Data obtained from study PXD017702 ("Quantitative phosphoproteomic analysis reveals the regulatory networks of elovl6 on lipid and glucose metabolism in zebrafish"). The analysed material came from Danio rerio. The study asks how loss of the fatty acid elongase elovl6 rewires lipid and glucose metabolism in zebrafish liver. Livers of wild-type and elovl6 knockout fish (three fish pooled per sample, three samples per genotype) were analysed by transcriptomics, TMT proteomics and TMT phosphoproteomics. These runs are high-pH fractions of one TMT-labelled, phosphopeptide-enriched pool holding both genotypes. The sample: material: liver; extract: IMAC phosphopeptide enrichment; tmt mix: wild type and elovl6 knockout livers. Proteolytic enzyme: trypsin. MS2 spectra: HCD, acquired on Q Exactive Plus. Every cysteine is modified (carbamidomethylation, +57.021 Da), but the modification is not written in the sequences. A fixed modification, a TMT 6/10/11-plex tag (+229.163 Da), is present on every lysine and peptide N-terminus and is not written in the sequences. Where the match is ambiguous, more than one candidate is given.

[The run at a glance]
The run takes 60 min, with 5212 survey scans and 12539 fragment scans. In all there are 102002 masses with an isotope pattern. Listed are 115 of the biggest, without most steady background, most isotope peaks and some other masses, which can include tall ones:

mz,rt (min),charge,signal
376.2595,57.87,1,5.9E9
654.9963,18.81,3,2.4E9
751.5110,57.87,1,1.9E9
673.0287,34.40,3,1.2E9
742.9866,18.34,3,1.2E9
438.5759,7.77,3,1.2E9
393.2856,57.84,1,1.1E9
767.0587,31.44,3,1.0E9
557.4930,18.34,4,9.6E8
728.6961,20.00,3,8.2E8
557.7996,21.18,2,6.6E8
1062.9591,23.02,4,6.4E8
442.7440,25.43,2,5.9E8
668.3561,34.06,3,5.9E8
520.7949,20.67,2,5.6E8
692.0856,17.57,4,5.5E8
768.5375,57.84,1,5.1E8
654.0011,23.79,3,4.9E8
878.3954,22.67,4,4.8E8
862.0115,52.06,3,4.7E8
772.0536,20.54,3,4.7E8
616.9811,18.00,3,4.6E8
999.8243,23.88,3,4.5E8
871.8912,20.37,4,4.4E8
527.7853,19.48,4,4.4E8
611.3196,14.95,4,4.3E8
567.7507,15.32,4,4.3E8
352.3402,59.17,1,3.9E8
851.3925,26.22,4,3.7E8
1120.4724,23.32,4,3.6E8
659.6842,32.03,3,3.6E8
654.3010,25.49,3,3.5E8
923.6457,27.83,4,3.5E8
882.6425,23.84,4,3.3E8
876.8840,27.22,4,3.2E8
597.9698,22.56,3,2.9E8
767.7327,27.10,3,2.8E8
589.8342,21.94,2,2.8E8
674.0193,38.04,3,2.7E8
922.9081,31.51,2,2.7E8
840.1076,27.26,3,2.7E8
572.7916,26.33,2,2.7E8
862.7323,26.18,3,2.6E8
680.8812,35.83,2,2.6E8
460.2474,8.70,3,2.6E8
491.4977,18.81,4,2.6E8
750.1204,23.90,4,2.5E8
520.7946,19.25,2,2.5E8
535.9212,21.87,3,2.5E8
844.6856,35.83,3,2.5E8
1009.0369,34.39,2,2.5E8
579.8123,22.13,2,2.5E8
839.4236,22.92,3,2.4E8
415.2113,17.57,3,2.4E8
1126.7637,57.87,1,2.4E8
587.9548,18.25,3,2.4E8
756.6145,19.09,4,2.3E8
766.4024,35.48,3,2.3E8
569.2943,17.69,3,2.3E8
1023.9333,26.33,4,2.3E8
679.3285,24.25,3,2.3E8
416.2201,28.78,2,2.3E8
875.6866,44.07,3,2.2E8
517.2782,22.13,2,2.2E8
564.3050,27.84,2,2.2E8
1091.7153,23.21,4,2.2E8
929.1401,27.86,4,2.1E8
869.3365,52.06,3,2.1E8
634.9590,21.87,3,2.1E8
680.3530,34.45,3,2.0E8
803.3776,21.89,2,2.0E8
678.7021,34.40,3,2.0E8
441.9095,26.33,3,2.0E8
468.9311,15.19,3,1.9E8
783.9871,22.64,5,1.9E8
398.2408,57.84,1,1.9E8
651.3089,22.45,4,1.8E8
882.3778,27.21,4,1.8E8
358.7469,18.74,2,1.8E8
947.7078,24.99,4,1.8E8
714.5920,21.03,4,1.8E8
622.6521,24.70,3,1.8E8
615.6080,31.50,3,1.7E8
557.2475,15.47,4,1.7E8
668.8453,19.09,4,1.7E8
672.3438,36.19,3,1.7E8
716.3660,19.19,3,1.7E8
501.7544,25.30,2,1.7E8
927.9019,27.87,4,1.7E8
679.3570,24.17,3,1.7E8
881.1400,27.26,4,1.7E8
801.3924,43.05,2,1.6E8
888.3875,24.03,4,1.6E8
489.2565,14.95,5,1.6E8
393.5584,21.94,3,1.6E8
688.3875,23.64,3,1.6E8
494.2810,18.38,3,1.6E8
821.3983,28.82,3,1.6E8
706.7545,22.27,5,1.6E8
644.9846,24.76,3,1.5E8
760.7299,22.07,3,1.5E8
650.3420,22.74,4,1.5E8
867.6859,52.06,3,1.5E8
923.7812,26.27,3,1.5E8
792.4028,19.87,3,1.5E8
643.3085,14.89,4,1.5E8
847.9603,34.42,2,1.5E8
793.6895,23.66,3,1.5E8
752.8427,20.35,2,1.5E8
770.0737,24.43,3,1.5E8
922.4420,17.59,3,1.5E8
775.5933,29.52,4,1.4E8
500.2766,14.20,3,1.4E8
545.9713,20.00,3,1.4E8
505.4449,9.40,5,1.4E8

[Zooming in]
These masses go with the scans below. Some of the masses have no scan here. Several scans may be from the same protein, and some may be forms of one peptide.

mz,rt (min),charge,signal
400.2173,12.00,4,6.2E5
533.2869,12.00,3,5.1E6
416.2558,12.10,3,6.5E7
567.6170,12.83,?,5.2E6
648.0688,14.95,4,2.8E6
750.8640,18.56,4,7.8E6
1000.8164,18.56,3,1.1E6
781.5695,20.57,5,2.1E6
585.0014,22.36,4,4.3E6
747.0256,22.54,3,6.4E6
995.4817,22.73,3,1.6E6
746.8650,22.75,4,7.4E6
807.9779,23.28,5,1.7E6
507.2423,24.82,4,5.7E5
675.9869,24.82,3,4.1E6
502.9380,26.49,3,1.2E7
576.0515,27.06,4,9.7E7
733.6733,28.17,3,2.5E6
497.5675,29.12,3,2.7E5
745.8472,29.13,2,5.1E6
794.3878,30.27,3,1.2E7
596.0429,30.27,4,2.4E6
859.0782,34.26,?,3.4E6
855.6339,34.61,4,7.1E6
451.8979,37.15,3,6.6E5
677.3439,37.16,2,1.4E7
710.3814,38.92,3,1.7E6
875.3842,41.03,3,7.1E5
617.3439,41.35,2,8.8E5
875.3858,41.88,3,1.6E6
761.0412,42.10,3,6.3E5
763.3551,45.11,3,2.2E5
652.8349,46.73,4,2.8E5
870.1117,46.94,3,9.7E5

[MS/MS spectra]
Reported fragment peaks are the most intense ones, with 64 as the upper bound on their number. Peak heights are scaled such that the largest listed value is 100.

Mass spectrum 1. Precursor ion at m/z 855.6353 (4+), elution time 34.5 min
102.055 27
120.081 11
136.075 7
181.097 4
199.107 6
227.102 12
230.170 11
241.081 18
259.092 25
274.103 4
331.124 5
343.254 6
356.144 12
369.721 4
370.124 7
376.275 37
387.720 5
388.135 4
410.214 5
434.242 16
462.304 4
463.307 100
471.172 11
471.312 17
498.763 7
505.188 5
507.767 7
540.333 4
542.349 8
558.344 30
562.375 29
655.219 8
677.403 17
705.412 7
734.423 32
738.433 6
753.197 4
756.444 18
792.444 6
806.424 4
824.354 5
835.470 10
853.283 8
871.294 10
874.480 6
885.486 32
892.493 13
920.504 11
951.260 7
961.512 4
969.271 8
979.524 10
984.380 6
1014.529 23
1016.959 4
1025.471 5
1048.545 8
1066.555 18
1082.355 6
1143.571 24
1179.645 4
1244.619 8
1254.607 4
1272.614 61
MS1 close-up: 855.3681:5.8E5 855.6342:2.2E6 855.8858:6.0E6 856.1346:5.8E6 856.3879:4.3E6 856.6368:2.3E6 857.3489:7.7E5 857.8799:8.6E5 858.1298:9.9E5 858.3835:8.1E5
Candidates: {"LQSPTEEEEPEEDS[+79.9663]DSEISSGTGDVSK": 0.50, "LQSPTEEEEPEEDSDS[+79.9663]EISSGTGDVSK": 0.45}
The fragments leave the site open.
Protein: Rab GTPase-activating protein 1-like isoform X1 (rabgap1l, A0AC58IFA0)
Marked peaks, taking the likeliest candidate: 376.275 -> y1; 463.307 -> y2; 562.375 -> y3; 677.403 -> y4; 734.423 -> y5; 835.470 -> y6; 892.493 -> y7; 979.524 -> y8; 1066.555 -> y9; 1179.645 -> y10; 343.254 -> b1; 471.312 -> b2; 558.344 -> b3; 756.444 -> b5; 885.486 -> b6; 1014.529 -> b7; 1143.571 -> b8; 1272.614 -> b9; 874.480 -> y7-H2O; 961.512 -> y8-H2O; 1048.545 -> y9-H2O; 1025.471 -> y18-H3PO4(2+); 540.333 -> b3-H2O; 738.433 -> b5-H2O; 1254.607 -> b9-H2O; 1244.619 -> a9; 181.097 -> PT-H2O internal; 199.107 -> PT internal; 227.102 -> EP internal; 241.081 -> EE-H2O internal; 259.092 -> EE internal; 274.103 -> TGD internal; 331.124 -> GTGD internal; 356.144 -> EEP internal; 370.124 -> EEE-H2O internal; 388.135 -> EEE internal; 471.172 -> PEED internal; 753.197 -> PEEDS[+79.9663]D internal; 102.055 -> immonium E; 230.170 -> tag ion

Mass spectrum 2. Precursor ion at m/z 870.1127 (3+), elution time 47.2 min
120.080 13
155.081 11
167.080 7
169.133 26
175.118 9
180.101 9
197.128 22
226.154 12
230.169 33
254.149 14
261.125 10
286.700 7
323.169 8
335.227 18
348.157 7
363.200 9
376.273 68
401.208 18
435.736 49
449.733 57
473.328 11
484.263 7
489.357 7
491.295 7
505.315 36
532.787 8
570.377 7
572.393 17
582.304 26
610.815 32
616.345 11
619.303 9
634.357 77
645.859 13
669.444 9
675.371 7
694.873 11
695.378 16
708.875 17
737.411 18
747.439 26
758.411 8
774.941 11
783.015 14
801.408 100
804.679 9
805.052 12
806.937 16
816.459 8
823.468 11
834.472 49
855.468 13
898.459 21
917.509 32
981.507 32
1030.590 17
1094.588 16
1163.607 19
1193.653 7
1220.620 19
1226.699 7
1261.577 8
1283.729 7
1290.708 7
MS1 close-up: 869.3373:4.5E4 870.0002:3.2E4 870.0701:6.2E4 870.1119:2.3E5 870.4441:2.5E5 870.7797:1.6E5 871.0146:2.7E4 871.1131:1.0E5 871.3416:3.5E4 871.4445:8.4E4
Candidates: {"QM[+15.9949]NLS[+79.9663]PPPAGPVIM[+15.9949]SIEEK": 0.99}
Protein: Pabpn1 protein (pabpn1, Q6NUT4)
Marked peaks: 376.273 -> y1; 505.315 -> y2; 634.357 -> y3; 747.439 -> y4; 834.472 -> y5; 981.507 -> y6; 1094.588 -> y7; 1193.653 -> y8; 1290.708 -> y9; 645.859 -> y9(2+); 758.411 -> y12(2+); 806.937 -> y13(2+); 855.468 -> y14(2+); 619.303 -> b3; 1261.577 -> b9; 616.345 -> y3-H2O; 816.459 -> y5-H2O; 917.509 -> y6-CH4SO; 1030.590 -> y7-CH4SO; 1283.729 -> y10-CH4SO; 774.941 -> y13-CH4SO(2+); 823.468 -> y14-CH4SO(2+); 801.408 -> b5-H3PO4; 898.459 -> b6-H3PO4; 1163.607 -> b9-H3PO4; 1220.620 -> b10-H3PO4; 155.081 -> GP internal; 169.133 -> PV-CO internal; 197.128 -> PV internal; 254.149 -> GPV internal; 261.125 -> IM[+15.9949] internal; 323.169 -> PPAG internal; 348.157 -> IM[+15.9949]S internal; 363.200 -> PPPA internal; 230.169 -> tag ion

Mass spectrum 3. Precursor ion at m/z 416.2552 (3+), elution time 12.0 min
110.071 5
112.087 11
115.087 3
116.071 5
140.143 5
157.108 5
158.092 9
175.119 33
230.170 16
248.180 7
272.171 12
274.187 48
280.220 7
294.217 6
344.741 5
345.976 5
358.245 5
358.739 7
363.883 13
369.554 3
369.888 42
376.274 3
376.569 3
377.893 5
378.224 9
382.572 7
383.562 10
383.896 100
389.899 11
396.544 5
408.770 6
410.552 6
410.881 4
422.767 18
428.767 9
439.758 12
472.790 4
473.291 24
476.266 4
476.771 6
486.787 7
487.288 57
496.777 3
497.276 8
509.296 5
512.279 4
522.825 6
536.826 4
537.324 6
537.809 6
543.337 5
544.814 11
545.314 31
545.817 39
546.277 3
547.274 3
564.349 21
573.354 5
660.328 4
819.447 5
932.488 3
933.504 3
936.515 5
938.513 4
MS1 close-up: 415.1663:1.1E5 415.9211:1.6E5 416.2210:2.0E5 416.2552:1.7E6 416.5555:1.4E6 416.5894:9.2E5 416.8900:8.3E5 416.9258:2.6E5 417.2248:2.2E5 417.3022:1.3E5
Candidates: {"KDPSSVR": 0.30}
Protein: protein-tyrosine-phosphatase (ptpn1, Q7ZWI6), if the peptide is right
Marked peaks: 175.119 -> y1; 274.187 -> y2; 660.328 -> y6; 294.217 -> b1(2+); 487.288 -> b5(2+); 536.826 -> b6(2+); 157.108 -> y1-H2O; 158.092 -> y1-NH3; 112.087 -> immonium R-NH3; 230.170 -> tag ion; 537.324 -> b6(2+) 13C

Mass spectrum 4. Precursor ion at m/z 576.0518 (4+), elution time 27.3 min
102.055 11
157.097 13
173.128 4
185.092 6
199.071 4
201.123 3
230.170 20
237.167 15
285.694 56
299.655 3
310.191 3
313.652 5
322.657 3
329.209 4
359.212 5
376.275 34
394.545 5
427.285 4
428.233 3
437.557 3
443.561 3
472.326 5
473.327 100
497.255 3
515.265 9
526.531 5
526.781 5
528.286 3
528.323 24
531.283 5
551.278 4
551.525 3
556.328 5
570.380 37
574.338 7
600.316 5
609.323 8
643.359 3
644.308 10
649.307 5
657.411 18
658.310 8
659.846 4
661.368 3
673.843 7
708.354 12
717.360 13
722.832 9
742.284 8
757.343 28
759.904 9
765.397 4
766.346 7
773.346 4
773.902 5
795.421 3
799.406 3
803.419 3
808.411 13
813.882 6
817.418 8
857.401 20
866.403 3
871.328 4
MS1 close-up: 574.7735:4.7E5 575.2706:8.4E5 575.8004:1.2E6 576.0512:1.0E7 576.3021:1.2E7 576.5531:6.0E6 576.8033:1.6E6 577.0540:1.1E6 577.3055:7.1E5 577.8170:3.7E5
Candidates: {"ES[+79.9663]SEESKESISPPK": 0.65, "ESS[+79.9663]EESKESISPPK": 0.35}
The fragments leave the site open.
Protein: Kininogen-1 isoform X1 (kng1, A0A8M2BIB3)
Marked peaks, taking the likeliest candidate: 376.275 -> y1; 473.327 -> y2; 237.167 -> y2(2+); 570.380 -> y3; 285.694 -> y3(2+); 657.411 -> y4; 329.209 -> y4(2+); 359.212 -> b1; 742.284 -> b4; 871.328 -> b5; 658.310 -> b7(2+); 722.832 -> b8(2+); 766.346 -> b9(2+); 866.403 -> b11(2+); 428.233 -> b2-H3PO4; 515.265 -> b3-H3PO4; 644.308 -> b4-H3PO4; 773.346 -> b5-H3PO4; 609.323 -> b7-H3PO4(2+); 649.307 -> b7-H2O(2+); 673.843 -> b8-H3PO4(2+); 717.360 -> b9-H3PO4(2+); 757.343 -> b9-H2O(2+); 773.902 -> b10-H3PO4(2+); 813.882 -> b10-H2O(2+); 817.418 -> b11-H3PO4(2+); 857.401 -> b11-H2O(2+); 157.097 -> SP-CO internal; 173.128 -> SI-CO internal; 185.092 -> SP internal; 201.123 -> SI internal; 556.328 -> ESK-H2O internal; 574.338 -> ESK internal; 661.368 -> SKES internal; 102.055 -> immonium E; 230.170 -> tag ion

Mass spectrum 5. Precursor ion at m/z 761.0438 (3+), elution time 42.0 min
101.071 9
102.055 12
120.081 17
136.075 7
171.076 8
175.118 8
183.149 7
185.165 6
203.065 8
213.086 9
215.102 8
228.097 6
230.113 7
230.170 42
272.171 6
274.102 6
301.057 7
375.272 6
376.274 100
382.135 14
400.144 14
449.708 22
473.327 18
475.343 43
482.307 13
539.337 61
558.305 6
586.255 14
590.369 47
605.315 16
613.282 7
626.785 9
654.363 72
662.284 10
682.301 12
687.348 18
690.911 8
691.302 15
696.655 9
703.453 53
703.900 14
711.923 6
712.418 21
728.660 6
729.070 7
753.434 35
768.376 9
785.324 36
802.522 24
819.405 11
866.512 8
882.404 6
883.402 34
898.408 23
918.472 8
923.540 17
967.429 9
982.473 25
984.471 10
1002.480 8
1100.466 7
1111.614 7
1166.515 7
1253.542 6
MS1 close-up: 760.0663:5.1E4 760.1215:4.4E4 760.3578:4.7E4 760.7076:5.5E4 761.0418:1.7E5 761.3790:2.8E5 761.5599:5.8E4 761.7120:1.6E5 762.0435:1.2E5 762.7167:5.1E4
Candidates: {"M[+15.9949]EVYDVDS[+79.9663]SQVLDVK": 0.65, "M[+15.9949]EVYDVDSS[+79.9663]QVLDVK": 0.30}
The fragments leave the site open.
Protein: Junctional adhesion molecule A (f11r.2, A3KNL2)
Marked peaks, taking the likeliest candidate: 376.274 -> y1; 475.343 -> y2; 590.369 -> y3; 703.453 -> y4; 802.522 -> y5; 605.315 -> b3; 768.376 -> b4; 883.402 -> b5; 982.473 -> b6; 819.405 -> b5-CH4SO; 918.472 -> b6-CH4SO; 1166.515 -> b8-H3PO4; 1253.542 -> b9-H3PO4; 101.071 -> immonium Q; 102.055 -> immonium E; 136.075 -> immonium Y; 230.170 -> tag ion

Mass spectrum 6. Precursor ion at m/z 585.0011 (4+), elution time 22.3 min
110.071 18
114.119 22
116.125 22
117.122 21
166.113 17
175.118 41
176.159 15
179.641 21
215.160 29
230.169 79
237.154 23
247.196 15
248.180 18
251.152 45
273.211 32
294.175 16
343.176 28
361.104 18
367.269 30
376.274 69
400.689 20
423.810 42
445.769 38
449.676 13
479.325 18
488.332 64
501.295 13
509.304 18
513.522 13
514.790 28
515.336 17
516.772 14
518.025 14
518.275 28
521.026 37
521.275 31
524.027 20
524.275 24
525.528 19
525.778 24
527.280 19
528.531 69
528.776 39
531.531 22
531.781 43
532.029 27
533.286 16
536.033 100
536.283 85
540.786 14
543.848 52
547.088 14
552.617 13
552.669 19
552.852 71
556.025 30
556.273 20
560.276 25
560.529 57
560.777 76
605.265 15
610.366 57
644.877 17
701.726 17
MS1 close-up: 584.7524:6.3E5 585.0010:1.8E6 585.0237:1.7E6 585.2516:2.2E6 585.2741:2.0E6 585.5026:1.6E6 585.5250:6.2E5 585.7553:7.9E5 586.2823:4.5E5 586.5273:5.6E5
Candidates: none found

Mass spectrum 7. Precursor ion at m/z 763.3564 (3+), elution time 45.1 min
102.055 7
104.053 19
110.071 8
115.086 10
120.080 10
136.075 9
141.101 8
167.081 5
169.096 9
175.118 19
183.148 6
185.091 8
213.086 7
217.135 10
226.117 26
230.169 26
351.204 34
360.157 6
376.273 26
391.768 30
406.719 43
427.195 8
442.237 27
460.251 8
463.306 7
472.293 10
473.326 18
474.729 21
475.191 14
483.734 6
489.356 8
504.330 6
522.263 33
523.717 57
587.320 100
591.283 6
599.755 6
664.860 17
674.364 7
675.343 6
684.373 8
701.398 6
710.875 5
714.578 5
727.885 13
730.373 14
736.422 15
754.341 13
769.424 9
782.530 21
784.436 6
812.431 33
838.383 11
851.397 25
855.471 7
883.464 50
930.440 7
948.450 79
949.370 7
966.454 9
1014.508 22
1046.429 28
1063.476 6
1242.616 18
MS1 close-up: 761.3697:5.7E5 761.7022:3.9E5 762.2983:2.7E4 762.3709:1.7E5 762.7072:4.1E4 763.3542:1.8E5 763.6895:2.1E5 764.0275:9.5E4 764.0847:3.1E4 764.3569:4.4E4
Candidates: {"LEDPQAMIDPPYS[+79.9663]PSYR": 0.98}
Protein: Epidermal growth factor receptor kinase substrate 8-like protein 2 isoform X1 (eps8l2, A0AC58IWP4)
Marked peaks: 175.118 -> y1; 522.263 -> y4; 949.370 -> y7; 475.191 -> y7(2+); 1046.429 -> y8; 523.717 -> y8(2+); 472.293 -> b2; 587.320 -> b3; 684.373 -> b4; 812.431 -> b5; 883.464 -> b6; 1014.508 -> b7; 1242.616 -> b9; 591.283 -> y5-H3PO4; 754.341 -> y6-H3PO4; 851.397 -> y7-H3PO4; 948.450 -> y8-H3PO4; 474.729 -> y8-H3PO4(2+); 1063.476 -> y9-H3PO4; 784.436 -> a5; 855.471 -> a6; 167.081 -> PS-H2O internal; 185.091 -> PS internal; 213.086 -> DP internal; 226.117 -> PQ internal; 360.157 -> MID internal; 102.055 -> immonium E; 104.053 -> immonium M; 136.075 -> immonium Y; 230.169 -> tag ion

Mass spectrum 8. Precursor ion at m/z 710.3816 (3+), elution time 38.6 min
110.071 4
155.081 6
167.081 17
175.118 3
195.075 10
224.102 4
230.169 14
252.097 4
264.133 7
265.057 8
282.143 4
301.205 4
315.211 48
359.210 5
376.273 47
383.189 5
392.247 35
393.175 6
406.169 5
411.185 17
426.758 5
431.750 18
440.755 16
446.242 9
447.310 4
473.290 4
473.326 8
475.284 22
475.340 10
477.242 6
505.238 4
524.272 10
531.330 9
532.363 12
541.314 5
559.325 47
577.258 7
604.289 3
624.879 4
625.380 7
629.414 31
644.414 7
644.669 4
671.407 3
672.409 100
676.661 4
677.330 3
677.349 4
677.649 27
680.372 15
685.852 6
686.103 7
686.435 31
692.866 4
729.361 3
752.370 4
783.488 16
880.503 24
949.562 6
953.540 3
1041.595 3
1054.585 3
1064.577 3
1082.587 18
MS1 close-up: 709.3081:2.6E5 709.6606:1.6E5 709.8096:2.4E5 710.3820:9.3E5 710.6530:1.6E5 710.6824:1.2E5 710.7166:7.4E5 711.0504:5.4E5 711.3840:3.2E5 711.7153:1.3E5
Candidates: {"ESIIPPSEPS[+79.9663]PGPGVK": 0.99}
Protein: Epidermal growth factor receptor kinase substrate 8-like protein 2 isoform X1 (eps8l2, A0AC58IWP4)
Marked peaks: 376.273 -> y1; 475.340 -> y2; 532.363 -> y3; 629.414 -> y4; 315.211 -> y4(2+); 686.435 -> y5; 783.488 -> y6; 392.247 -> y6(2+); 524.272 -> y8(2+); 729.361 -> y12(2+); 359.210 -> b1; 446.242 -> b2; 559.325 -> b3; 672.409 -> b4; 953.540 -> b7; 1082.587 -> b8; 426.758 -> y7-H3PO4(2+); 949.562 -> y8-H3PO4; 475.284 -> y8-H3PO4(2+); 680.372 -> y12-H3PO4(2+); 541.314 -> b3-H2O; 1064.577 -> b8-H2O; 531.330 -> a3; 644.414 -> a4; 1054.585 -> a8; 155.081 -> PG internal; 264.133 -> PPS-H2O internal; 265.057 -> PS[+79.9663] internal; 282.143 -> PPS internal; 411.185 -> PPSE internal; 230.169 -> tag ion

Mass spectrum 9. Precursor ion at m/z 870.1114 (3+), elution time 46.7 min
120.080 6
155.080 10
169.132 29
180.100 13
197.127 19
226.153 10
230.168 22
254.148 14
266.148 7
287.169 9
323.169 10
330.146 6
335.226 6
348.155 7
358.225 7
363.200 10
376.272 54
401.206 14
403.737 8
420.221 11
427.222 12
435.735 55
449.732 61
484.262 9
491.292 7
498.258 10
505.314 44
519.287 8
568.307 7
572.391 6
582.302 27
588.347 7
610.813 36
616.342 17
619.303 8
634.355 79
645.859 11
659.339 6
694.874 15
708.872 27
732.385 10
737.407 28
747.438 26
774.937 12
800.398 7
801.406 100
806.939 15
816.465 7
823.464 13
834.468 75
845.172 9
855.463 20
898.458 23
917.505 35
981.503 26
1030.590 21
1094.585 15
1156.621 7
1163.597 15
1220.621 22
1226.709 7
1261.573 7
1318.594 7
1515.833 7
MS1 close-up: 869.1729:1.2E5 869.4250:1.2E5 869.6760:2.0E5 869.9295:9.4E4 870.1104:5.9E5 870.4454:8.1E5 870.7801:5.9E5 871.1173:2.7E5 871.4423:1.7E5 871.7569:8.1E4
Same precursor as scan 2. The peaks in common include scan 2's y3, y4, y5, y6, y7, y9(2+), y13(2+) and y14(2+).
Candidates: {"QM[+15.9949]NLS[+79.9663]PPPAGPVIM[+15.9949]SIEEK": 0.99}
Protein: Pabpn1 protein (pabpn1, Q6NUT4)
Marked peaks: 376.272 -> y1; 505.314 -> y2; 634.355 -> y3; 747.438 -> y4; 834.468 -> y5; 981.503 -> y6; 1094.585 -> y7; 645.859 -> y9(2+); 806.939 -> y13(2+); 855.463 -> y14(2+); 358.225 -> b1; 619.303 -> b3; 732.385 -> b4; 1261.573 -> b9; 1318.594 -> b10; 616.342 -> y3-H2O; 816.465 -> y5-H2O; 917.505 -> y6-CH4SO; 1030.590 -> y7-CH4SO; 1226.709 -> y9-CH4SO; 774.937 -> y13-CH4SO(2+); 823.464 -> y14-CH4SO(2+); 801.406 -> b5-H3PO4; 898.458 -> b6-H3PO4; 1163.597 -> b9-H3PO4; 1220.621 -> b10-H3PO4; 155.080 -> GP internal; 169.132 -> PV-CO internal; 197.127 -> PV internal; 254.148 -> GPV internal; 266.148 -> PPA internal; 323.169 -> PPAG internal; 330.146 -> IM[+15.9949]S-H2O internal; 348.155 -> IM[+15.9949]S internal; 363.200 -> PPPA internal; 420.221 -> PPPAG internal; 519.287 -> PPAGPV internal; 230.168 -> tag ion

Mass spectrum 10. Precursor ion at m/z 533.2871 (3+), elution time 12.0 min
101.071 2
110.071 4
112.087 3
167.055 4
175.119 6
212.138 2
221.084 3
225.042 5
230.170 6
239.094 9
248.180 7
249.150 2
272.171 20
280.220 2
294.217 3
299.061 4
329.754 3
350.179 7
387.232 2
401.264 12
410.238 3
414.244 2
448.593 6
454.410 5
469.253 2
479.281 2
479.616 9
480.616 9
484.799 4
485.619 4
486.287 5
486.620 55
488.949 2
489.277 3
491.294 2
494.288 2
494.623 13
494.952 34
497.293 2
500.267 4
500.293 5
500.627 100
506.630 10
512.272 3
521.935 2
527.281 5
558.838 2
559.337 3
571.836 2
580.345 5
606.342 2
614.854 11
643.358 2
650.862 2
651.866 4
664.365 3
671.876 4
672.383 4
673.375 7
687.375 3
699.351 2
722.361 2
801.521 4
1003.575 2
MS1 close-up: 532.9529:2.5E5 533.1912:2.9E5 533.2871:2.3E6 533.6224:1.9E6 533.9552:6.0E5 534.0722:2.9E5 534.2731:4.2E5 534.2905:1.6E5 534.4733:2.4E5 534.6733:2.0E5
Candidates: {"KVDSDRS[+79.9663]PR": 0.99}
Protein: Lipase maturation factor (lmf2b, F1Q4Q4)
Marked peaks: 175.119 -> y1; 272.171 -> y2; 294.217 -> b1(2+); 801.521 -> b3; 401.264 -> b3(2+); 1003.575 -> b5; 580.345 -> b6(2+); 497.293 -> y4-H3PO4; 249.150 -> y4-H3PO4(2+); 699.351 -> y6-H3PO4; 350.179 -> y6-H3PO4(2+); 571.836 -> b6-NH3(2+); 614.854 -> b7-H3PO4(2+); 500.627 -> parent-H3PO4(3+); 527.281 -> parent-H2O(3+); 112.087 -> immonium R-NH3; 230.170 -> tag ion

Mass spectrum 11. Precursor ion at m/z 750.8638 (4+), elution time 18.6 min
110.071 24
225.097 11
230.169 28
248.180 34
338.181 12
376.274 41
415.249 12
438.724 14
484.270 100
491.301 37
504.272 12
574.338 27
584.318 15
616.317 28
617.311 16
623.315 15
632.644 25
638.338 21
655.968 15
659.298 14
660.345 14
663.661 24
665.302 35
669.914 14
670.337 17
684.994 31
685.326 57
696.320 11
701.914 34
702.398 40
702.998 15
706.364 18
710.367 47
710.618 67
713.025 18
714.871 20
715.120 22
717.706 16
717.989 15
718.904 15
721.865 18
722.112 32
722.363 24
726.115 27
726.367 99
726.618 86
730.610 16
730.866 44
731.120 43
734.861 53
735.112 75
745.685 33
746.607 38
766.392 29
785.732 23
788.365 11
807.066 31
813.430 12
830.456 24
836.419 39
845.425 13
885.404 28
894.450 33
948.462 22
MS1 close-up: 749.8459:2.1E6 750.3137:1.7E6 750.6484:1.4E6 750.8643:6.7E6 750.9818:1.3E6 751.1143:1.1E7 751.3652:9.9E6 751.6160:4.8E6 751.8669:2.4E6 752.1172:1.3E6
Candidates: {"GQS[+79.9663]PSGSQGSDKDSHLQQM[+15.9949]DK": 0.85}
Protein: Epidermal growth factor receptor kinase substrate 8-like protein 2 isoform X1 (eps8l2, A0AC58IWP4)
Marked peaks: 376.274 -> y1; 491.301 -> y2; 638.338 -> y3; 766.392 -> y4; 894.450 -> y5; 504.272 -> y6(2+); 616.317 -> y8(2+); 807.066 -> y18(3+); 415.249 -> b2; 885.404 -> b13(2+); 665.302 -> b15(3+); 702.998 -> b16(3+); 745.685 -> b17(3+); 788.365 -> b18(3+); 574.338 -> y3-CH4SO; 702.398 -> y4-CH4SO; 830.456 -> y5-CH4SO; 438.724 -> y5-H2O(2+); 584.318 -> y8-CH4SO(2+); 484.270 -> b3-H3PO4; 836.419 -> b13-H3PO4(2+); 948.462 -> b15-H3PO4(2+); 726.367 -> parent-H3PO4(4+); 734.861 -> parent-CH4SO(4+); 746.607 -> parent-NH3(4+); 338.181 -> SHL internal; 110.071 -> immonium H; 230.169 -> tag ion; 726.618 -> parent-H3PO4(4+) 13C; 735.112 -> parent-CH4SO(4+) 13C

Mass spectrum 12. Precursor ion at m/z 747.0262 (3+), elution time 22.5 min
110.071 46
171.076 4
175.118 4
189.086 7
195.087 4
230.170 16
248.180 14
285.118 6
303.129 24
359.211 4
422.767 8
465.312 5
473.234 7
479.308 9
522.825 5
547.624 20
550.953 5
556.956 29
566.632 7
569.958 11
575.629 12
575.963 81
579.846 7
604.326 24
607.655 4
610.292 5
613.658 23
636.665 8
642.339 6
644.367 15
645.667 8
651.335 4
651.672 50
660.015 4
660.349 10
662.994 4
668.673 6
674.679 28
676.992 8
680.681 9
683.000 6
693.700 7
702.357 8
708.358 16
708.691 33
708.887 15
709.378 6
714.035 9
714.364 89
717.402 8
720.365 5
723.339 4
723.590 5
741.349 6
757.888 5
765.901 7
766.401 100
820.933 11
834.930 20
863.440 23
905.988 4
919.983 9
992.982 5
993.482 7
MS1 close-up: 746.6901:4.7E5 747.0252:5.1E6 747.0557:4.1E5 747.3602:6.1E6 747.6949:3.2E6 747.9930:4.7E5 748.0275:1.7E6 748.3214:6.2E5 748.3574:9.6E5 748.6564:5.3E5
Candidates: {"EKQLSNEEDHGLNS[+79.9663]T": 0.95, "EKQLSNEEDHGLNST[+79.9663]": 0.05}
The fragments leave the site open.
Protein: Si:ch73-308l14.2 (tcof1, E7F9D9)
Marked peaks, taking the likeliest candidate: 359.211 -> b1; 422.767 -> b3(2+); 479.308 -> b4(2+); 522.825 -> b5(2+); 579.846 -> b6(2+); 644.367 -> b7(2+); 708.887 -> b8(2+); 766.401 -> b9(2+); 834.930 -> b10(2+); 863.440 -> b11(2+); 919.983 -> b12(2+); 189.086 -> y2-H3PO4; 303.129 -> y3-H3PO4; 473.234 -> y5-H3PO4; 610.292 -> y6-H3PO4; 757.888 -> b9-NH3(2+); 714.364 -> parent-H3PO4(3+); 741.349 -> parent-NH3(3+); 195.087 -> HG internal; 110.071 -> immonium H; 230.170 -> tag ion

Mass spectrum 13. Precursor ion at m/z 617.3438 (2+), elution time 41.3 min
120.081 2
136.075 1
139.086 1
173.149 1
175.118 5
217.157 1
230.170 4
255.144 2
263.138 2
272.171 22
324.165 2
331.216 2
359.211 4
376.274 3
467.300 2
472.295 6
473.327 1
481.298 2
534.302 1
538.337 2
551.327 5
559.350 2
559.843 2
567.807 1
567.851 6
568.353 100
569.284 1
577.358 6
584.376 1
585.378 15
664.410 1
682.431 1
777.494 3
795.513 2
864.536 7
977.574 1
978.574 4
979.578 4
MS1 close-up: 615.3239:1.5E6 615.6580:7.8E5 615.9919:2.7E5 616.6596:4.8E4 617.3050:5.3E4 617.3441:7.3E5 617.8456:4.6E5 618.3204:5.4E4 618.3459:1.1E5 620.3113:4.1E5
Candidates: {"ELLPLS[+79.9663]PR": 0.99}
Protein: TBC1 domain family member 4 (tbc1d4, A0A8M1RM25)
Marked peaks: 175.118 -> y1; 272.171 -> y2; 359.211 -> b1; 472.295 -> b2; 585.378 -> b3; 682.431 -> b4; 795.513 -> b5; 255.144 -> y2-NH3; 551.327 -> y5-H3PO4; 664.410 -> y6-H3PO4; 864.536 -> b6-H3PO4; 331.216 -> a1; 568.353 -> parent-H3PO4(2+); 230.170 -> tag ion

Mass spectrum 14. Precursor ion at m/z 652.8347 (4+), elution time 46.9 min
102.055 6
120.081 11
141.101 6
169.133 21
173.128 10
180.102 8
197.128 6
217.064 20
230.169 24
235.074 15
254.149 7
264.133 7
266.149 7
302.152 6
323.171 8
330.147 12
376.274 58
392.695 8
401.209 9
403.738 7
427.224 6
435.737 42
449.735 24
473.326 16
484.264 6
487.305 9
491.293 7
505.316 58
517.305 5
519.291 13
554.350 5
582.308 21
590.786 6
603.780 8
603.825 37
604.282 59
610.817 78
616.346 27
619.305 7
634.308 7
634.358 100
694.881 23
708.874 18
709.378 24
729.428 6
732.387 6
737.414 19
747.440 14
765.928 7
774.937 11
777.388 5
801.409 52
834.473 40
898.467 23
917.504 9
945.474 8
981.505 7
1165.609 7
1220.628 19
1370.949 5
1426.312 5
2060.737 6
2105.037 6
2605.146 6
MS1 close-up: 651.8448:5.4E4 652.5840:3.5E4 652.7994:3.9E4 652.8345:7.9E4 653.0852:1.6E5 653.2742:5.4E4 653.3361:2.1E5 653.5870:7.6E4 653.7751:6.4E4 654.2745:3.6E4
Same neutral mass as scan 9, in a different charge state and at about the same time. Recurring here: that scan's b3, b4, y1, y2, y3, y4, y5 and y6.
Candidates: {"QM[+15.9949]NLS[+79.9663]PPPAGPVIM[+15.9949]SIEEK": 0.99}
Protein: Pabpn1 protein (pabpn1, Q6NUT4)
Marked peaks: 376.274 -> y1; 505.316 -> y2; 634.358 -> y3; 747.440 -> y4; 834.473 -> y5; 981.505 -> y6; 619.305 -> b3; 732.387 -> b4; 487.305 -> y2-H2O; 616.346 -> y3-H2O; 729.428 -> y4-H2O; 917.504 -> y6-CH4SO; 801.409 -> b5-H3PO4; 898.467 -> b6-H3PO4; 1220.628 -> b10-H3PO4; 254.149 -> GPV internal; 266.149 -> PPA internal; 323.171 -> PPAG internal; 519.291 -> PPAGPV internal; 102.055 -> immonium E; 230.169 -> tag ion

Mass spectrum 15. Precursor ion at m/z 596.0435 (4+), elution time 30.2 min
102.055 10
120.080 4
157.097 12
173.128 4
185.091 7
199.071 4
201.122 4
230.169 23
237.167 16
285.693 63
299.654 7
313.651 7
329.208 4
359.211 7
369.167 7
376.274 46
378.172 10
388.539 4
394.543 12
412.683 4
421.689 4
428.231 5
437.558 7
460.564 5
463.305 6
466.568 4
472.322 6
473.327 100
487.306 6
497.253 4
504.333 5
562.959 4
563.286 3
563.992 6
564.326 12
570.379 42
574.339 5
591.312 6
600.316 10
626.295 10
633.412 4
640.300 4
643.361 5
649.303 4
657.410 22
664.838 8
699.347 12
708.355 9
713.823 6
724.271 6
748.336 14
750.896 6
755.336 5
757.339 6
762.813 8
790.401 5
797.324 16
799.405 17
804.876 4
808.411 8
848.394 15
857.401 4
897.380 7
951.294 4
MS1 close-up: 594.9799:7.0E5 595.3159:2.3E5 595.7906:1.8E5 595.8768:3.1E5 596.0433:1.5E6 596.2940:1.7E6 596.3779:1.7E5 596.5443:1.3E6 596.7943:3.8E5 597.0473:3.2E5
Candidates: {"ES[+79.9663]S[+79.9663]EESKESISPPK": 0.85, "ES[+79.9663]SEES[+79.9663]KESISPPK": 0.10}
The fragments leave the site open.
Protein: Kininogen-1 isoform X1 (kng1, A0A8M2BIB3)
Marked peaks, taking the likeliest candidate: 376.274 -> y1; 473.327 -> y2; 237.167 -> y2(2+); 570.379 -> y3; 285.693 -> y3(2+); 657.410 -> y4; 329.208 -> y4(2+); 359.211 -> b1; 951.294 -> b5; 762.813 -> b8(2+); 428.231 -> b2-H3PO4; 724.271 -> b4-H3PO4; 649.303 -> b7-H3PO4(2+); 713.823 -> b8-H3PO4(2+); 757.339 -> b9-H3PO4(2+); 797.324 -> b9-H2O(2+); 857.401 -> b11-H3PO4(2+); 897.380 -> b11-H2O(2+); 157.097 -> SP-CO internal; 173.128 -> SI-CO internal; 185.091 -> SP internal; 201.122 -> SI internal; 487.306 -> KE internal; 574.339 -> ESK internal; 102.055 -> immonium E; 230.169 -> tag ion

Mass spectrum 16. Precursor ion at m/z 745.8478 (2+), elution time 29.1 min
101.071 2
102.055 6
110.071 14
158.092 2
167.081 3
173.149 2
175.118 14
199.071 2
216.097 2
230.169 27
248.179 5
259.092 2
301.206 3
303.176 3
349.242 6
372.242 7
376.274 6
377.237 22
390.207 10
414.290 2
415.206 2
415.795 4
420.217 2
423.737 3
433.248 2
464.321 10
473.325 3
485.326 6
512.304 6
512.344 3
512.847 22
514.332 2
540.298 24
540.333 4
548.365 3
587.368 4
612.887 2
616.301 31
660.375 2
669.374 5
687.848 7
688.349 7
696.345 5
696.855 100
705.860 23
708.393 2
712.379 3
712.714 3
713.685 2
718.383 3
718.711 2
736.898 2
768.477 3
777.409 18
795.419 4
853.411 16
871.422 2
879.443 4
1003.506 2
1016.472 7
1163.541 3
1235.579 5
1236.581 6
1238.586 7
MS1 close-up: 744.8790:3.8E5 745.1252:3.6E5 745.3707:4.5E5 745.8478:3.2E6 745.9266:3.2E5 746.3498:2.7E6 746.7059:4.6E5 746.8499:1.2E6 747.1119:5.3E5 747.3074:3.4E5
Candidates: {"FYPAS[+79.9663]PESQR": 0.99}
Protein: Rho guanine nucleotide exchange factor (GEF) 12a (arhgef12a, E7FDV8)
Marked peaks: 175.118 -> y1; 303.176 -> y2; 390.207 -> y3; 616.301 -> y5; 377.237 -> b1; 540.298 -> b2; 708.393 -> b4; 158.092 -> y1-NH3; 853.411 -> y8-H3PO4; 1016.472 -> y9-H3PO4; 777.409 -> b5-H3PO4; 1003.506 -> b7-H3PO4; 349.242 -> a1; 512.304 -> a2; 696.855 -> parent-H3PO4(2+); 216.097 -> SQ internal; 101.071 -> immonium Q; 102.055 -> immonium E; 230.169 -> tag ion

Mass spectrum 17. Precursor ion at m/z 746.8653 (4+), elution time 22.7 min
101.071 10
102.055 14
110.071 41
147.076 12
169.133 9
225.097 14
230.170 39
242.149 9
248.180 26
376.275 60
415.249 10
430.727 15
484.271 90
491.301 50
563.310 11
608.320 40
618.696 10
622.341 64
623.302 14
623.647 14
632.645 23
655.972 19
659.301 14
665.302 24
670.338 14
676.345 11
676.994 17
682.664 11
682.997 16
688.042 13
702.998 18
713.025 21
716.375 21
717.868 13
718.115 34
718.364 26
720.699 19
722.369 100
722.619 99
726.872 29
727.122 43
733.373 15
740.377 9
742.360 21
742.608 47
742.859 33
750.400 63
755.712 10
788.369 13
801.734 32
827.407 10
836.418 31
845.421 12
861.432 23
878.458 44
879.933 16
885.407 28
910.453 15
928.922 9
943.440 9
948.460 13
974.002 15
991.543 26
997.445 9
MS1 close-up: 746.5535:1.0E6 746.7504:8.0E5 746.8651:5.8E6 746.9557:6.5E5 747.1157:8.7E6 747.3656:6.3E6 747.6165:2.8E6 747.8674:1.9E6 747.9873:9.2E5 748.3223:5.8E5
Relative to scan 11, the neutral mass is about 15.99 Da lighter. Recurring here: scan 11's b2, b13(2+), b15(3+), b16(3+), b18(3+), y1 and y2. Moved by the same mass, divided by the ion's charge: that scan's y3 to 622.341, y4 to 750.400, y5 to 878.458, y8(2+) to 608.320, y18(3+) to 801.734.
Candidates: {"GQS[+79.9663]PSGSQGSDKDSHLQQMDK": 0.95}
Protein: Epidermal growth factor receptor kinase substrate 8-like protein 2 isoform X1 (eps8l2, A0AC58IWP4)
Marked peaks: 376.275 -> y1; 491.301 -> y2; 622.341 -> y3; 750.400 -> y4; 878.458 -> y5; 991.543 -> y6; 608.320 -> y8(2+); 563.310 -> y10(3+); 974.002 -> y13(2+); 740.377 -> y16(3+); 801.734 -> y18(3+); 415.249 -> b2; 885.407 -> b13(2+); 928.922 -> b14(2+); 997.445 -> b15(2+); 665.302 -> b15(3+); 702.998 -> b16(3+); 788.369 -> b18(3+); 733.373 -> y4-NH3; 861.432 -> y5-NH3; 430.727 -> y5-H2O(2+); 484.271 -> b3-H3PO4; 836.418 -> b13-H3PO4(2+); 879.933 -> b14-H3PO4(2+); 948.460 -> b15-H3PO4(2+); 722.369 -> parent-H3PO4(4+); 742.360 -> parent-H2O(4+); 742.608 -> parent-NH3(4+); 225.097 -> SH internal; 242.149 -> LQ internal; 101.071 -> immonium Q; 110.071 -> immonium H; 230.170 -> tag ion; 722.619 -> parent-H3PO4(4+) 13C; 742.859 -> parent-NH3(4+) 13C

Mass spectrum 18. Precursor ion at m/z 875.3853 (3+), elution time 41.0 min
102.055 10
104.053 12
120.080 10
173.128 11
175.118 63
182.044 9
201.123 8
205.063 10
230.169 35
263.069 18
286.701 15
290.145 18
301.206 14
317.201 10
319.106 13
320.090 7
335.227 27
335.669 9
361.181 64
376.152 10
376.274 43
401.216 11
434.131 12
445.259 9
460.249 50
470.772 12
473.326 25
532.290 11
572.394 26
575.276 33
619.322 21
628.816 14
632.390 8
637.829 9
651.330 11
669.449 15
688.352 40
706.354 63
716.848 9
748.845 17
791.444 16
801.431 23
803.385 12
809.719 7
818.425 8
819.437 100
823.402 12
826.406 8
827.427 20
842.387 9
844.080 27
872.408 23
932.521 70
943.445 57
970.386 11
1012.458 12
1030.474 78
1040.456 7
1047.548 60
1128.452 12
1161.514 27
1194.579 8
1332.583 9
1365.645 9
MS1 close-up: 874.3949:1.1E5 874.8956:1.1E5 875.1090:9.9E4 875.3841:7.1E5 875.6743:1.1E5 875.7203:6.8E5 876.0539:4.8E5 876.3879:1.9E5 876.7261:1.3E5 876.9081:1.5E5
Candidates: {"SQSSSLLDM[+15.9949]GNMSAS[+79.9663]DLDVADR": 0.99}
Protein: Exocyst complex component 1 (exoc1, A0A8M9P2G2)
Marked peaks: 175.118 -> y1; 290.145 -> y2; 361.181 -> y3; 460.249 -> y4; 575.276 -> y5; 803.385 -> y7; 970.386 -> y8; 1128.452 -> y10; 317.201 -> b1; 445.259 -> b2; 532.290 -> b3; 619.322 -> b4; 706.354 -> b5; 819.437 -> b6; 932.521 -> b7; 1047.548 -> b8; 1194.579 -> b9; 1365.645 -> b11; 872.408 -> y8-H3PO4; 943.445 -> y9-H3PO4; 1030.474 -> y10-H3PO4; 1161.514 -> y11-H3PO4; 1332.583 -> y13-H3PO4; 801.431 -> b6-H2O; 791.444 -> a6; 173.128 -> SL-CO internal; 201.123 -> SL internal; 205.063 -> M[+15.9949]G internal; 263.069 -> DM[+15.9949] internal; 319.106 -> M[+15.9949]GN internal; 320.090 -> DM[+15.9949]G internal; 376.152 -> LDM[+15.9949] internal; 434.131 -> DM[+15.9949]GN internal; 104.053 -> immonium M; 230.169 -> tag ion

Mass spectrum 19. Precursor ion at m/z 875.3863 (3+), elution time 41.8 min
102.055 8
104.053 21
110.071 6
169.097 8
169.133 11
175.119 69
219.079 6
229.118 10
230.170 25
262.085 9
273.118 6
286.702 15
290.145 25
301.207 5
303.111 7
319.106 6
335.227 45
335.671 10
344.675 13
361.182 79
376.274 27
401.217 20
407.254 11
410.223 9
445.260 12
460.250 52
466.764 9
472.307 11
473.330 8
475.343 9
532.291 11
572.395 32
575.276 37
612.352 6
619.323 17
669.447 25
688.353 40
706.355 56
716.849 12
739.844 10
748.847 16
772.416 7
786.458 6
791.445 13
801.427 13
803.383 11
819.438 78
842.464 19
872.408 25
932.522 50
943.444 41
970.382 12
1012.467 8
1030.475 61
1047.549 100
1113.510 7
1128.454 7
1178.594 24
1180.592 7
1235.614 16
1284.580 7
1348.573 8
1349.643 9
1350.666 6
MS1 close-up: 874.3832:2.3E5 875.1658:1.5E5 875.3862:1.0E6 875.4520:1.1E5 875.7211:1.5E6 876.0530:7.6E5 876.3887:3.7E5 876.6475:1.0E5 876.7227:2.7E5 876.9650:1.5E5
The same precursor as scan 18. A modification may sit on another residue here, which would move the fragments between the two sites. The peaks in common include scan 18's y1, y2, y3, y4, y5, y7, y8 and y10.
Candidates: {"SQSSSLLDMGNM[+15.9949]SAS[+79.9663]DLDVADR": 0.99}
Protein: Exocyst complex component 1 (exoc1, A0A8M9P2G2)
Marked peaks: 175.119 -> y1; 290.145 -> y2; 361.182 -> y3; 460.250 -> y4; 575.276 -> y5; 803.383 -> y7; 970.382 -> y8; 1128.454 -> y10; 445.260 -> b2; 532.291 -> b3; 619.323 -> b4; 706.355 -> b5; 819.438 -> b6; 932.522 -> b7; 1047.549 -> b8; 1178.594 -> b9; 1235.614 -> b10; 1349.643 -> b11; 273.118 -> y2-NH3; 872.408 -> y8-H3PO4; 943.444 -> y9-H3PO4; 1030.475 -> y10-H3PO4; 1348.573 -> y13-H3PO4; 801.427 -> b6-H2O; 791.445 -> a6; 229.118 -> LD internal; 262.085 -> NM[+15.9949] internal; 303.111 -> MGN internal; 319.106 -> GNM[+15.9949] internal; 104.053 -> immonium M; 230.170 -> tag ion

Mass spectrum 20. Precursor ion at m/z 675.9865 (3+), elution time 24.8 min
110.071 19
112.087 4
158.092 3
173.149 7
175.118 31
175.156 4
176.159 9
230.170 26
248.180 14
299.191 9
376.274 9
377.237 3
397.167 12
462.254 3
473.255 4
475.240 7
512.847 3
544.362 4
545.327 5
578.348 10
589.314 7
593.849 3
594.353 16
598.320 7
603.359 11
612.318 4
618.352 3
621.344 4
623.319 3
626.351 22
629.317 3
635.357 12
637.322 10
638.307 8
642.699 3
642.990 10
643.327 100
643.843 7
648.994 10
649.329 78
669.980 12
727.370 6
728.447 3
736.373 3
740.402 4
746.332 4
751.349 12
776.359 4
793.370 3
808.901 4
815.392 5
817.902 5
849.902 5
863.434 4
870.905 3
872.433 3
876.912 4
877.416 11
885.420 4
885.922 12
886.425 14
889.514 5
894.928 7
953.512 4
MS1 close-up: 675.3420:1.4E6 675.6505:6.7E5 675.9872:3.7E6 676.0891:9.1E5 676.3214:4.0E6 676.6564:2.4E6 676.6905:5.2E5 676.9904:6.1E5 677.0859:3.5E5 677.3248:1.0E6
Candidates: {"S[+79.9663]YNEKDFEYHR": 0.99}
Protein: Anion exchange protein 3 (Slc4a3, A0A096X8J7)
Marked peaks: 175.118 -> y1; 475.240 -> y3; 751.349 -> y5; 612.318 -> y7(2+); 815.392 -> y10(2+); 397.167 -> b1; 638.307 -> b6(2+); 776.359 -> b8(2+); 158.092 -> y1-NH3; 462.254 -> b2-H3PO4; 589.314 -> b6-H3PO4(2+); 727.370 -> b8-H3PO4(2+); 808.901 -> b9-H3PO4(2+); 643.327 -> parent-H3PO4(3+); 669.980 -> parent-H2O(3+); 110.071 -> immonium H; 112.087 -> immonium R-NH3; 230.170 -> tag ion

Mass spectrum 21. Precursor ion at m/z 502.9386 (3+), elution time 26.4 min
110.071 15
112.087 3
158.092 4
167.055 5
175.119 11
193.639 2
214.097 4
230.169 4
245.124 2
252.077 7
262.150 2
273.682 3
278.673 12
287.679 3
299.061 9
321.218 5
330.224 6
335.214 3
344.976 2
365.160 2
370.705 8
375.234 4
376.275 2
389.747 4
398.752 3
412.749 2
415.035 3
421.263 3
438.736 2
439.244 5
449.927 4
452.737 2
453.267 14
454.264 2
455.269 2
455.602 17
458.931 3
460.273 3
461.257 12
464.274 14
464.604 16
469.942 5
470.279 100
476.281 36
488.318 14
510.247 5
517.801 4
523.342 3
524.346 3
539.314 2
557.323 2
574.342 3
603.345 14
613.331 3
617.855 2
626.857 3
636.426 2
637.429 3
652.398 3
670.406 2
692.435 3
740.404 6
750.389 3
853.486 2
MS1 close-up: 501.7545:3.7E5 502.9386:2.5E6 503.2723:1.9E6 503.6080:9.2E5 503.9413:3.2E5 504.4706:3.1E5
Candidates: {"RTS[+79.9663]IHDLLSR": 0.75, "RT[+79.9663]SIHDLLSR": 0.20}
The fragments leave the site open.
Protein: Girdin isoform X1 (ccdc88ab, A0AC58H3F6)
Marked peaks, taking the likeliest candidate: 175.119 -> y1; 262.150 -> y2; 375.234 -> y3; 488.318 -> y4; 603.345 -> y5; 740.404 -> y6; 370.705 -> y6(2+); 853.486 -> y7; 193.639 -> b1(2+); 452.737 -> b5(2+); 510.247 -> b6(2+); 158.092 -> y1-NH3; 245.124 -> y2-NH3; 278.673 -> b3-H3PO4(2+); 335.214 -> b4-H3PO4(2+); 461.257 -> b6-H3PO4(2+); 517.801 -> b7-H3PO4(2+); 574.342 -> b8-H3PO4(2+); 617.855 -> b9-H3PO4(2+); 470.279 -> parent-H3PO4(3+); 110.071 -> immonium H; 112.087 -> immonium R-NH3; 230.169 -> tag ion

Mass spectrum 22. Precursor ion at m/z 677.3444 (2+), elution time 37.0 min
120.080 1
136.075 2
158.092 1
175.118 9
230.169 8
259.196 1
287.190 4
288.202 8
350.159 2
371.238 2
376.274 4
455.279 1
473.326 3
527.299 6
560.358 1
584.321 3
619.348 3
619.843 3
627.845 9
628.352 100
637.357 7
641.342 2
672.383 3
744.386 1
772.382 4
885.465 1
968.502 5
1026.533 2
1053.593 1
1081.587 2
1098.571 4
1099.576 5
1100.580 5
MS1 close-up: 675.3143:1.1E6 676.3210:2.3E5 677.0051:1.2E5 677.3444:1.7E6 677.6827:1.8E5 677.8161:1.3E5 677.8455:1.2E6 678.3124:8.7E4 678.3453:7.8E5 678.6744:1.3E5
Candidates: {"GPAEGMLT[+79.9663]LR": 0.99}
Protein: Epidermal growth factor receptor kinase substrate 8-like protein 2 isoform X1 (eps8l2, A0AC58IWP4)
Marked peaks: 175.118 -> y1; 288.202 -> y2; 287.190 -> b1; 455.279 -> b3; 584.321 -> b4; 641.342 -> b5; 772.382 -> b6; 885.465 -> b7; 158.092 -> y1-NH3; 371.238 -> y3-H3PO4; 672.383 -> y6-H3PO4; 968.502 -> b8-H3PO4; 1081.587 -> b9-H3PO4; 259.196 -> a1; 744.386 -> a6; 628.352 -> parent-H3PO4(2+); 230.169 -> tag ion

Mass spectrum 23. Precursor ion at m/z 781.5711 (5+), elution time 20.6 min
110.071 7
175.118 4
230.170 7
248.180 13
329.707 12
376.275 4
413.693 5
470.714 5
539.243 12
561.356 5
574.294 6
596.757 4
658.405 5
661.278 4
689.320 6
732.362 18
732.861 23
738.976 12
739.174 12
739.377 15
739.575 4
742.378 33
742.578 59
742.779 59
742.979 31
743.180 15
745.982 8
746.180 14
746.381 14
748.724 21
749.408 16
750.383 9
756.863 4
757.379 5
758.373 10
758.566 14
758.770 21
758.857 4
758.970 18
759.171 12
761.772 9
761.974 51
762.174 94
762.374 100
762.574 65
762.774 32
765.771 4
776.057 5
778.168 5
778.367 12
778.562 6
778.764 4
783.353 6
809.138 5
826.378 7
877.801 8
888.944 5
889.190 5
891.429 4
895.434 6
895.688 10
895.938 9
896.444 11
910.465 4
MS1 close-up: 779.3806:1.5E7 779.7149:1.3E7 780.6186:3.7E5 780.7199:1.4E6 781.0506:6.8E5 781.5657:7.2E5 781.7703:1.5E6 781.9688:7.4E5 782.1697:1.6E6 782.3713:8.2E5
Candidates: {"RES[+79.9663]LDKKPEAHLES[+79.9663]DEDHNHDQSSPR": 0.90}
Protein: Centrosome-associated protein 350 isoform X1 (cep350, A0AB32TW94)
Marked peaks: 175.118 -> y1; 574.294 -> y5; 689.320 -> y6; 826.378 -> y7; 413.693 -> y7(2+); 470.714 -> y8(2+); 539.243 -> y9(2+); 596.757 -> y10(2+); 661.278 -> y11(2+); 778.367 -> b4-NH3; 761.974 -> parent-H3PO4(5+); 778.168 -> parent-NH3(5+); 110.071 -> immonium H; 230.170 -> tag ion; 762.174 -> parent-H3PO4(5+) 13C; 762.374 -> parent-H3PO4(5+) 13C2; 762.574 -> parent-H3PO4(5+) 13C3

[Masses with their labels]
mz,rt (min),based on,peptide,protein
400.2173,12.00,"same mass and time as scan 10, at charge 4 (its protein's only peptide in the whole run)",KVDSDRS[+79.9663]PR,lmf2b (rests on one peptide)
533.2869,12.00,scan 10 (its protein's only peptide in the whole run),KVDSDRS[+79.9663]PR,lmf2b (rests on one peptide)
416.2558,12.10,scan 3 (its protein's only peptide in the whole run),KDPSSVR (only a guess),"ptpn1, if the peptide is right (rests on one peptide)"
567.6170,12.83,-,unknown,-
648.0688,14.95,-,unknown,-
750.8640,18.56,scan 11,GQS[+79.9663]PSGSQGSDKDSHLQQM[+15.9949]DK,eps8l2
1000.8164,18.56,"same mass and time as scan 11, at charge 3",GQS[+79.9663]PSGSQGSDKDSHLQQM[+15.9949]DK,eps8l2
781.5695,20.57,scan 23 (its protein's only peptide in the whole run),RES[+79.9663]LDKKPEAHLES[+79.9663]DEDHNHDQSSPR,cep350 (rests on one peptide)
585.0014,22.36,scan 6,unknown,-
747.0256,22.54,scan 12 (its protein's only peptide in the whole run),EKQLSNEEDHGLNS[+79.9663]T (site uncertain),tcof1 (rests on one peptide)
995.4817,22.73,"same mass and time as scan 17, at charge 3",GQS[+79.9663]PSGSQGSDKDSHLQQMDK,eps8l2
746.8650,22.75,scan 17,GQS[+79.9663]PSGSQGSDKDSHLQQMDK,eps8l2
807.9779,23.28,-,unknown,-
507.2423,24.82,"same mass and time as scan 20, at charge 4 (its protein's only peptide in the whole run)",S[+79.9663]YNEKDFEYHR,Slc4a3 (rests on one peptide)
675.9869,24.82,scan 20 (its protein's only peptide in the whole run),S[+79.9663]YNEKDFEYHR,Slc4a3 (rests on one peptide)
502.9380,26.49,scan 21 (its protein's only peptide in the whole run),RTS[+79.9663]IHDLLSR (site uncertain),ccdc88ab (rests on one peptide)
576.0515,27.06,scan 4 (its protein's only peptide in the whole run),ES[+79.9663]SEESKESISPPK (site uncertain),kng1 (rests on one peptide)
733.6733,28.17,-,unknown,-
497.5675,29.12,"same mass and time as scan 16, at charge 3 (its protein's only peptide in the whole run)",FYPAS[+79.9663]PESQR,arhgef12a (rests on one peptide)
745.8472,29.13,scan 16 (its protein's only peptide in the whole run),FYPAS[+79.9663]PESQR,arhgef12a (rests on one peptide)
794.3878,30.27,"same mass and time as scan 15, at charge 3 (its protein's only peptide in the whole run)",ES[+79.9663]S[+79.9663]EESKESISPPK (site uncertain),kng1 (rests on one peptide)
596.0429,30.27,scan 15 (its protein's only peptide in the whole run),ES[+79.9663]S[+79.9663]EESKESISPPK (site uncertain),kng1 (rests on one peptide)
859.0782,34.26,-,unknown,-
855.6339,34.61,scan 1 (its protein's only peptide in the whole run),LQSPTEEEEPEEDS[+79.9663]DSEISSGTGDVSK (site uncertain),rabgap1l (rests on one peptide)
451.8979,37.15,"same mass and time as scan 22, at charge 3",GPAEGMLT[+79.9663]LR,eps8l2
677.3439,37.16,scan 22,GPAEGMLT[+79.9663]LR,eps8l2
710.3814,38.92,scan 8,ESIIPPSEPS[+79.9663]PGPGVK,eps8l2
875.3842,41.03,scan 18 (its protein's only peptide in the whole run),SQSSSLLDM[+15.9949]GNMSAS[+79.9663]DLDVADR,exoc1 (rests on one peptide)
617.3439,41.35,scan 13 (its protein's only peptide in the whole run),ELLPLS[+79.9663]PR,tbc1d4 (rests on one peptide)
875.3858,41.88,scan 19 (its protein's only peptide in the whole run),SQSSSLLDMGNM[+15.9949]SAS[+79.9663]DLDVADR,exoc1 (rests on one peptide)
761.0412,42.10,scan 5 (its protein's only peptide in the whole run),M[+15.9949]EVYDVDS[+79.9663]SQVLDVK (site uncertain),f11r.2 (rests on one peptide)
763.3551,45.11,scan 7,LEDPQAMIDPPYS[+79.9663]PSYR,eps8l2
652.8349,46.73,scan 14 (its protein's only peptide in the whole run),QM[+15.9949]NLS[+79.9663]PPPAGPVIM[+15.9949]SIEEK,pabpn1 (rests on one peptide)
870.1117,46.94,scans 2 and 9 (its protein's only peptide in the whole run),QM[+15.9949]NLS[+79.9663]PPPAGPVIM[+15.9949]SIEEK,pabpn1 (rests on one peptide)

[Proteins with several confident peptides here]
- Scans 7, 8, 11, 17 and 22: 4 peptides of Epidermal growth factor receptor kinase substrate 8-like protein 2 isoform X1 (eps8l2, A0AC58IWP4). These scans cover residues 191-206, 277-286 and 514-551 of its 670 residues.